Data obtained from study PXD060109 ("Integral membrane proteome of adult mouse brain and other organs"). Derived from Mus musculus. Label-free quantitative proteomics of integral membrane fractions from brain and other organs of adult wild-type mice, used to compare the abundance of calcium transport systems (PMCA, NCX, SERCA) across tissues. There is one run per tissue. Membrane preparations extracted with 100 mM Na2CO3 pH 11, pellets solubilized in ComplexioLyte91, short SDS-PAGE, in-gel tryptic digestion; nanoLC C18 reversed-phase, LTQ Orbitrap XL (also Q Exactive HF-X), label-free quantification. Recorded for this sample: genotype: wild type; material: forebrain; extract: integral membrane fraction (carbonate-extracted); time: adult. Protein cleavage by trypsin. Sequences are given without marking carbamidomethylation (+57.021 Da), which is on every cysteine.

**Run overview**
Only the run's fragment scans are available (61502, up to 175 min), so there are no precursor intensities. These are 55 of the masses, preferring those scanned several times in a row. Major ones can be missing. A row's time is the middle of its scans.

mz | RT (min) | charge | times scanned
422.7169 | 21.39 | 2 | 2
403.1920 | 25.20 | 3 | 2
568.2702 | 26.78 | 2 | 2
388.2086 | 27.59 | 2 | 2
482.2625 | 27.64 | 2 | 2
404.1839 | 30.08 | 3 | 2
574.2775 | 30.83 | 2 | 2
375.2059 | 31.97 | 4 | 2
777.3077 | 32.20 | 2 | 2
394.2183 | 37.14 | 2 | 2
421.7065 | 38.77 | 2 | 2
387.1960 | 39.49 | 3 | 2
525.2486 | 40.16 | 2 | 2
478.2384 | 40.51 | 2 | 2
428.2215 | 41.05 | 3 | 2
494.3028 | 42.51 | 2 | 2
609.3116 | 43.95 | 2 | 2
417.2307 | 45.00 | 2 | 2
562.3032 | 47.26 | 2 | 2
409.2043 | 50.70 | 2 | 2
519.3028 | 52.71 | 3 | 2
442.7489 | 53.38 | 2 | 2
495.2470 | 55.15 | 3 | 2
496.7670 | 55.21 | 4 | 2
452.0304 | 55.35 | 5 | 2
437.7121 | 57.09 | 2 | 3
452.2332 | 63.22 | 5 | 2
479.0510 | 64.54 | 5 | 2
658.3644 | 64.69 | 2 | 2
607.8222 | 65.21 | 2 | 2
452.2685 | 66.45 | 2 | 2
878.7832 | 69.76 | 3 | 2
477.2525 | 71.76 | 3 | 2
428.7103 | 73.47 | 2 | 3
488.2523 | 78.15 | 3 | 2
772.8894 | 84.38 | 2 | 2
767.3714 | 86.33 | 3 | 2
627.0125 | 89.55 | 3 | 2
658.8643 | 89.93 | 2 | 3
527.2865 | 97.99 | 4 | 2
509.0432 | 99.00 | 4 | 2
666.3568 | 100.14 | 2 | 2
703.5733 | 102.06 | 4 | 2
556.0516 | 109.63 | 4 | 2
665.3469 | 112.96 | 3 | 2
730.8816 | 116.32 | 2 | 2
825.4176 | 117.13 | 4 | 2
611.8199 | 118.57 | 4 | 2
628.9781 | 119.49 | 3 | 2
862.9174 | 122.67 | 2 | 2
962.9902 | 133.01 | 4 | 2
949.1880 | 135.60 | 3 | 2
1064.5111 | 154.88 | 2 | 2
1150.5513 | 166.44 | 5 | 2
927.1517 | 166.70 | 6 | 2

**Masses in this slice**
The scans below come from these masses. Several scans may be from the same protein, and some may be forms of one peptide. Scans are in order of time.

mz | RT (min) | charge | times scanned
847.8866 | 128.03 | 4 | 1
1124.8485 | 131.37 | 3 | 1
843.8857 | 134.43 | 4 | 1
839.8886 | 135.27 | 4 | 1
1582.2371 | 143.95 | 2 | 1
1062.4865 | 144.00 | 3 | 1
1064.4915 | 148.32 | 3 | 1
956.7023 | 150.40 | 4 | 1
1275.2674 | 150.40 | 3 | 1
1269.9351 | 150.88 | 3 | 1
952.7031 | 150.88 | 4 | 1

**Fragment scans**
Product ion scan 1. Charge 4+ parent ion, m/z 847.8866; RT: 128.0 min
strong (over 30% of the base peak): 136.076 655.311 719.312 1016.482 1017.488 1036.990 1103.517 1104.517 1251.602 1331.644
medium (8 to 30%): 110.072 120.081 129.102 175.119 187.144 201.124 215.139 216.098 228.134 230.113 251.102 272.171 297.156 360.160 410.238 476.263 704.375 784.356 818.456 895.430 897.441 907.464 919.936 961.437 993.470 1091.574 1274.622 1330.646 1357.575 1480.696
Candidates:
1. KTQQFFDEM[+15.9949]ADPDLLEESSSLLEPNEM[+15.9949]GR - tentative, 60%
From: a variant or close relative of V-type proton ATPase 116 kDa subunit a 1 (Atp6v0a1, Q9Z1G4), if the peptide is right
Identified fragments: 120.081 (imm F); 175.119 (y1); 360.160 (y6^2+); 655.311 (y6-CH4SO); 719.312 (y6); 784.356 (y7-CH4SO); 895.430 (b7); 897.441 (y8-CH4SO); 961.437 (y8); 1016.482 (y18^2+); 1357.575 (b11)

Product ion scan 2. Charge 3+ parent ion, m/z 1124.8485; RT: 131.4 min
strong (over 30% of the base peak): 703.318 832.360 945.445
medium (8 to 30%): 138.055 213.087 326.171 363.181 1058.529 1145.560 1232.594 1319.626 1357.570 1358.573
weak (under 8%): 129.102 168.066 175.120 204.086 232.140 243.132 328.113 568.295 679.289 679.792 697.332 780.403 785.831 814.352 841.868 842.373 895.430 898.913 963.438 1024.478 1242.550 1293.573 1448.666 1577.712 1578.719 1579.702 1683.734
Candidates:
1. KTQQFFDEM[+15.9949]ADPDLLEESSSLLEPNEMGR - confident, 99%
From: a variant or close relative of V-type proton ATPase 116 kDa subunit a 1 (Atp6v0a1, Q9Z1G4)
Identified fragments: 175.120 (y1); 213.087 (internal DP); 232.140 (y2); 243.132 (internal LE); 326.171 (internal PDL); 328.113 (internal DPD); 363.181 (y3); 568.295 (internal PDLLE); 679.289 (b11^2+); 679.792 (b11^2+ 13C); 703.318 (y6); 780.403 (b6); 814.352 (y7-H2O); 832.360 (y7); 841.868 (b14^2+); 842.373 (b14^2+ 13C); 895.430 (b7); 945.445 (y8); 1024.478 (b8); 1058.529 (y9); 1145.560 (y10); 1232.594 (y11); 1242.550 (b10); 1293.573 (b11-CH4SO); 1319.626 (y12); 1357.570 (b11); 1358.573 (b11 13C); 1448.666 (y13); 1577.712 (y14); 1578.719 (y14 13C)

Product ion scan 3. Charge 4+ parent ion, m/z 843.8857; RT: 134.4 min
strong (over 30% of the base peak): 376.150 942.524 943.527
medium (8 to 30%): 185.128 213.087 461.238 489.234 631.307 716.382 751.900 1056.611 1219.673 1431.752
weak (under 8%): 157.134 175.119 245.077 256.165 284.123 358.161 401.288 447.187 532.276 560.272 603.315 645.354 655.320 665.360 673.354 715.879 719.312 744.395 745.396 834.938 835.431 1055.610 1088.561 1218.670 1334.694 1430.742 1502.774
Candidates:
1. KTQQFFDEMADPDLLEESSSLLEPNEM[+15.9949]GR - tentative, 55%
From: a variant or close relative of V-type proton ATPase 116 kDa subunit a 1 (Atp6v0a1, Q9Z1G4), if the peptide is right
Identified fragments: 175.119 (y1); 655.320 (y6-CH4SO); 719.312 (y6)
Probably co-isolated: IAAPDYIPTVEDILR/2 at m/z 843.46, with 185.128 (b2); 256.165 (b3); 401.288 (y3); 631.307 (b6); 645.354 (y5); 744.395 (b7); 942.524 (y8); 1055.610 (y9); 1218.670 (y10)

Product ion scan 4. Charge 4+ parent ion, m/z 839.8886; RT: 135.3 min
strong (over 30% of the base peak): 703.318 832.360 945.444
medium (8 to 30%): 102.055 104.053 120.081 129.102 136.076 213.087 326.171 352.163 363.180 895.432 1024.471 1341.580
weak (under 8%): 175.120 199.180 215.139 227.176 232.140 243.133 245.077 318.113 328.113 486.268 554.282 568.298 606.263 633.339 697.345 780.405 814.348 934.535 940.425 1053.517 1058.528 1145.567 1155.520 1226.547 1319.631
Relative to scan 2, this peptide measures about 16.00 Da lighter. Shared peaks include scan 2's y2, y3, y6, y7, y8, y9, y10 and y12. Moved by the same mass: scan 2's b10 to 1226.547, b11 to 1341.580.
Candidates:
1. KTQQFFDEMADPDLLEESSSLLEPNEMGR - confident, 99%
From: a variant or close relative of V-type proton ATPase 116 kDa subunit a 1 (Atp6v0a1, Q9Z1G4)
Identified fragments: 102.055 (imm E); 104.053 (imm M); 120.081 (imm F); 175.120 (y1); 199.180 (internal LL-CO); 213.087 (internal DP); 215.139 (internal LE-CO); 227.176 (internal LL); 232.140 (y2); 243.133 (internal LE); 245.077 (internal DE); 318.113 (internal MAD); 326.171 (internal PDL); 328.113 (internal DPD); 352.163 (y6^2+); 363.180 (y3); 486.268 (b4); 568.298 (internal PDLLE); 606.263 (y5); 633.339 (b5); 703.318 (y6); 780.405 (b6); 814.348 (y7-H2O); 832.360 (y7); 895.432 (b7); 945.444 (y8); 1024.471 (b8); 1058.528 (y9); 1145.567 (y10); 1155.520 (b9); 1226.547 (b10); 1319.631 (y12); 1341.580 (b11)

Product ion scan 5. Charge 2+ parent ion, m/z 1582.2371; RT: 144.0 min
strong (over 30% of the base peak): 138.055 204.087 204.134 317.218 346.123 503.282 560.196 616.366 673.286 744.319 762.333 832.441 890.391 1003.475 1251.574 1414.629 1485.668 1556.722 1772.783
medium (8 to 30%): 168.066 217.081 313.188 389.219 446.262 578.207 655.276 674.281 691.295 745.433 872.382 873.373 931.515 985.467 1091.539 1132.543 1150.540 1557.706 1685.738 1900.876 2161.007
Candidates:
1. SEEMTLAQLFLQSEAAYCCVSELGELGK - confident, 99%
From: V-type proton ATPase 116 kDa subunit a 1 (Atp6v0a1, Q9Z1G4)
Identified fragments: 204.134 (y2); 217.081 (b2); 313.188 (internal LAQ); 317.218 (y3); 346.123 (b3); 389.219 (internal QLF); 446.262 (y4); 503.282 (y5); 560.196 (b5-H2O); 578.207 (b5); 616.366 (y6); 673.286 (b6-H2O); 691.295 (b6); 744.319 (b7-H2O); 762.333 (b7); 832.441 (y8); 872.382 (b8-H2O); 873.373 (b8-NH3); 890.391 (b8); 931.515 (y9); 985.467 (b9-H2O); 1003.475 (b9); 1091.539 (y10); 1132.543 (b10-H2O); 1150.540 (b10); 1251.574 (y11); 1414.629 (y12); 1485.668 (y13); 1556.722 (y14); 1685.738 (y15); 1772.783 (y16); 2161.007 (y19)

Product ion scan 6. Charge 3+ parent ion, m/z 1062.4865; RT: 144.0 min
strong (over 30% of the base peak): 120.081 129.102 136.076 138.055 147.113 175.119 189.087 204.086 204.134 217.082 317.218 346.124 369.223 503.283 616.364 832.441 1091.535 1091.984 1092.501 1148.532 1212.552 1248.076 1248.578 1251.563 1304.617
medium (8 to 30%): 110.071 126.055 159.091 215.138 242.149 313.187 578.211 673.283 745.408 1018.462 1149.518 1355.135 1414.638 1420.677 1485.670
Against scan 5, the neutral mass is about 21.98 Da heavier. Shared peaks include scan 5's y3, y5, y6, y8, y10, y11, y12 and y13.
Candidates:
1. SEEMTLAQLFLQSEAAYCCVSELGELGK with a sodium ion in place of a proton (+21.982 Da) (unlocalised) - fairly confident, 90%
From: V-type proton ATPase 116 kDa subunit a 1 (Atp6v0a1, Q9Z1G4)
Identified fragments: 120.081 (imm F); 129.102 (y1-H2O); 136.076 (imm Y); 147.113 (y1); 189.087 (a2); 204.134 (y2); 215.138 (internal TL); 217.082 (b2); 242.149 (internal QL); 313.187 (internal LAQ); 317.218 (y3); 346.124 (b3); 503.283 (y5); 578.211 (b5); 616.364 (y6); 673.283 (b6-H2O); 745.408 (y7); 832.441 (y8); 1018.462 (y18^2+); 1091.535 (y10); 1091.984 (y19^2+); 1148.532 (y20^2+); 1212.552 (y21^2+); 1248.076 (y22^2+); 1248.578 (y22^2+ 13C); 1251.563 (y11); 1304.617 (y23^2+); 1355.135 (y24^2+); 1414.638 (y12); 1420.677 (y25^2+); 1485.670 (y13)

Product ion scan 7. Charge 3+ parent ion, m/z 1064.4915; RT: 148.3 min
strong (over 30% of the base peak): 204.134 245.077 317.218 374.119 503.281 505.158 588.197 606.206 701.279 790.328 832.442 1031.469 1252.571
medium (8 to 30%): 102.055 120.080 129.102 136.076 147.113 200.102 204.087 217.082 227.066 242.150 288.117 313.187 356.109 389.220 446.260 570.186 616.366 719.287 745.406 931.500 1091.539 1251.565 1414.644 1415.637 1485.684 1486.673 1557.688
Against scan 5, the neutral mass is about 27.99 Da heavier. The peaks in common include that scan's y4, y5, y6, y8, y9, y10, y11 and y12. Moved by the same mass: scan 5's b2 to 245.077, b3 to 374.119, b5 to 606.206, b6 to 719.287, b7 to 790.328.
Candidates:
1. [+27.9949]-SEEMTLAQLFLQSEAAYCCVSELGELGK - fairly confident, 85%
From: V-type proton ATPase 116 kDa subunit a 1 (Atp6v0a1, Q9Z1G4)
Identified fragments: 102.055 (imm E); 120.080 (imm F); 129.102 (y1-H2O); 136.076 (imm Y); 147.113 (y1); 200.102 (internal AQ); 204.134 (y2); 217.082 (a2); 227.066 (b2-H2O); 242.150 (internal QL); 245.077 (b2); 288.117 (internal SEA); 313.187 (internal LAQ); 317.218 (y3); 356.109 (b3-H2O); 374.119 (b3); 389.220 (internal QLF); 446.260 (y4); 503.281 (y5); 505.158 (b4); 588.197 (b5-H2O); 606.206 (b5); 616.366 (y6); 701.279 (b6-H2O); 719.287 (b6); 745.406 (y7); 790.328 (b7); 832.442 (y8); 931.500 (y9); 1031.469 (b9); 1091.539 (y10); 1251.565 (y11); 1252.571 (y11 13C); 1414.644 (y12); 1415.637 (y12 13C)

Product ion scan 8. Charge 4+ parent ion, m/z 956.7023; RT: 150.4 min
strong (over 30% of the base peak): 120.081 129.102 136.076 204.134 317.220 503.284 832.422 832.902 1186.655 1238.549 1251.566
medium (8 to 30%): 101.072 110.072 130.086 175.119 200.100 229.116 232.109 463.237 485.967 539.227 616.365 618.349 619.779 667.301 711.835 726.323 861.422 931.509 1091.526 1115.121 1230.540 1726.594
Against scan 5, the neutral mass is about 660.32 Da heavier. Shared peaks include scan 5's y2, y3, y5, y6, y9, y10 and y11. Shifted by that mass: that scan's b5 to 1238.549 (b10 here).
Candidates:
1. [+42.0106]-GELFRSEEM[+15.9949]TLAQLFLQSEAAYCCVSELGELGK - fairly confident, 90%
From: V-type proton ATPase 116 kDa subunit a 1 (Atp6v0a1, Q9Z1G4)
Identified fragments: 101.072 (imm Q); 120.081 (imm F); 129.102 (y1-H2O); 130.086 (y1-NH3); 136.076 (imm Y); 204.134 (y2); 317.220 (y3); 503.284 (y5); 616.365 (y6); 619.779 (b10^2+); 667.301 (b11-H2O^2+); 711.835 (b12^2+); 861.422 (b7); 931.509 (y9); 1091.526 (y10); 1238.549 (b10); 1251.566 (y11)

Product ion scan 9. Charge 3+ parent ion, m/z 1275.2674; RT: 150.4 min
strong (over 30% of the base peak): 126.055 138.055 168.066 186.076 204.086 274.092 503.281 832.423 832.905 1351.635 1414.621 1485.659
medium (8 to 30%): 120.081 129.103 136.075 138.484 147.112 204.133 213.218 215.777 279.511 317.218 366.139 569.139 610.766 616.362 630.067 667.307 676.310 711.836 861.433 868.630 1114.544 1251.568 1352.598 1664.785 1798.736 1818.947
Same neutral mass as scan 8, at another charge and at about the same time. Recurring here: scan 8's b12^2+, y2, y3, y5, y6 and y11.
Candidates:
1. [+42.0106]-GELFRSEEM[+15.9949]TLAQLFLQSEAAYCCVSELGELGK - fairly confident, 90%
From: V-type proton ATPase 116 kDa subunit a 1 (Atp6v0a1, Q9Z1G4)
Identified fragments: 120.081 (imm F); 129.103 (y1-H2O); 136.075 (imm Y); 147.112 (y1); 204.133 (y2); 317.218 (y3); 503.281 (y5); 610.766 (b10-H2O^2+); 616.362 (y6); 667.307 (b11-H2O^2+); 676.310 (b11^2+); 711.836 (b12^2+); 1251.568 (y11); 1351.635 (b11); 1414.621 (y12); 1485.659 (y13)

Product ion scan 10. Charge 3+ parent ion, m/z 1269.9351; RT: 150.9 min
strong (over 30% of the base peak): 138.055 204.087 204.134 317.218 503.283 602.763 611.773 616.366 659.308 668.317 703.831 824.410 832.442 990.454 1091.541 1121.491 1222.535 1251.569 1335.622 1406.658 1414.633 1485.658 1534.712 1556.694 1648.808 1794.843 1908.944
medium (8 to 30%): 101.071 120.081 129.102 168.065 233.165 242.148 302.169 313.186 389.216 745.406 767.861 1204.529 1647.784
Against scan 8, this peptide measures about 16.00 Da lighter. Shared peaks include scan 8's y2, y3, y5, y6, y10 and y11. Shifted by that mass, divided by the ion's charge: scan 8's b10 to 1222.535, b10^2+ to 611.773, b12^2+ to 703.831.
Candidates:
1. [+42.0106]-GELFRSEEMTLAQLFLQSEAAYCCVSELGELGK - confident, 99%
From: V-type proton ATPase 116 kDa subunit a 1 (Atp6v0a1, Q9Z1G4)
Identified fragments: 101.071 (imm Q); 120.081 (imm F); 129.102 (y1-H2O); 204.134 (y2); 242.148 (internal QL); 313.186 (internal LAQ); 317.218 (y3); 389.216 (internal QLF); 503.283 (y5); 602.763 (b10-H2O^2+); 611.773 (b10^2+); 616.366 (y6); 659.308 (b11-H2O^2+); 668.317 (b11^2+); 703.831 (b12^2+); 745.406 (y7); 767.861 (b13^2+); 824.410 (b14^2+); 832.442 (y8); 990.454 (b8); 1091.541 (y10); 1121.491 (b9); 1204.529 (b10-H2O); 1222.535 (b10); 1251.569 (y11); 1335.622 (b11); 1406.658 (b12); 1414.633 (y12); 1485.658 (y13); 1534.712 (b13); 1556.694 (y14); 1647.784 (b14); 1794.843 (b15)

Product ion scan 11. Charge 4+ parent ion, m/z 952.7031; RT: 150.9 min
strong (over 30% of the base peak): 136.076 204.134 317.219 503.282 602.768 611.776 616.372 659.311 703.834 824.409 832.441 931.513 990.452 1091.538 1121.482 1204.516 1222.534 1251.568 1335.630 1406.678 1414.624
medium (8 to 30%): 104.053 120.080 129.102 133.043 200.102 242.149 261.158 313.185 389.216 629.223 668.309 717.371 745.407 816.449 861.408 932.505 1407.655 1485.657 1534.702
The same neutral mass as scan 10, at another charge and at about the same time. Recurring here: that scan's y5, y6, y7, y8, y10, y11, y12 and y13.
Candidates:
1. [+42.0106]-GELFRSEEMTLAQLFLQSEAAYCCVSELGELGK - confident, 99%
From: V-type proton ATPase 116 kDa subunit a 1 (Atp6v0a1, Q9Z1G4)
Identified fragments: 104.053 (imm M); 120.080 (imm F); 129.102 (y1-H2O); 133.043 (imm C(cam)); 136.076 (imm Y); 200.102 (internal AQ); 204.134 (y2); 242.149 (internal QL); 261.158 (internal LF); 313.185 (internal LAQ); 317.219 (y3); 389.216 (internal QLF); 503.282 (y5); 602.768 (b10-H2O^2+); 611.776 (b10^2+); 616.372 (y6); 659.311 (b11-H2O^2+); 668.309 (b11^2+); 703.834 (b12^2+); 745.407 (y7); 824.409 (b14^2+); 832.441 (y8); 861.408 (b7); 931.513 (y9); 990.452 (b8); 1091.538 (y10); 1121.482 (b9); 1204.516 (b10-H2O); 1222.534 (b10); 1251.568 (y11); 1335.630 (b11); 1406.678 (b12); 1414.624 (y12); 1485.657 (y13); 1534.702 (b13)

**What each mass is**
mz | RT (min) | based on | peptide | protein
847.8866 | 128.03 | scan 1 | KTQQFFDEM[+15.9949]ADPDLLEESSSLLEPNEM[+15.9949]GR (uncertain) | a variant or close relative of Atp6v0a1, if the peptide is right
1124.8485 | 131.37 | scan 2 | KTQQFFDEM[+15.9949]ADPDLLEESSSLLEPNEMGR | a variant or close relative of Atp6v0a1
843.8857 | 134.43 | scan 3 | KTQQFFDEMADPDLLEESSSLLEPNEM[+15.9949]GR (uncertain) | a variant or close relative of Atp6v0a1, if the peptide is right
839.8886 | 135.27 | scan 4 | KTQQFFDEMADPDLLEESSSLLEPNEMGR | a variant or close relative of Atp6v0a1
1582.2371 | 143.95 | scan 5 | SEEMTLAQLFLQSEAAYCCVSELGELGK | Atp6v0a1
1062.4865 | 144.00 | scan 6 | SEEMTLAQLFLQSEAAYCCVSELGELGK with a sodium ion in place of a proton (+21.982 Da) (unlocalised) | Atp6v0a1
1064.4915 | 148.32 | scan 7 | [+27.9949]-SEEMTLAQLFLQSEAAYCCVSELGELGK | Atp6v0a1
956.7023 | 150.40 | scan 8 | [+42.0106]-GELFRSEEM[+15.9949]TLAQLFLQSEAAYCCVSELGELGK | Atp6v0a1
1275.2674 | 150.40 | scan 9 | [+42.0106]-GELFRSEEM[+15.9949]TLAQLFLQSEAAYCCVSELGELGK | Atp6v0a1
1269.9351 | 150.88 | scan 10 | [+42.0106]-GELFRSEEMTLAQLFLQSEAAYCCVSELGELGK | Atp6v0a1
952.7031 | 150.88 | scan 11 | [+42.0106]-GELFRSEEMTLAQLFLQSEAAYCCVSELGELGK | Atp6v0a1

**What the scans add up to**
- Scans 2, 4, 5, 6, 7, 8, 9, 10 and 11: 3 peptides of V-type proton ATPase 116 kDa subunit a 1 (Atp6v0a1, Q9Z1G4) or of its close relatives. Scans 1 and 3 may belong here too.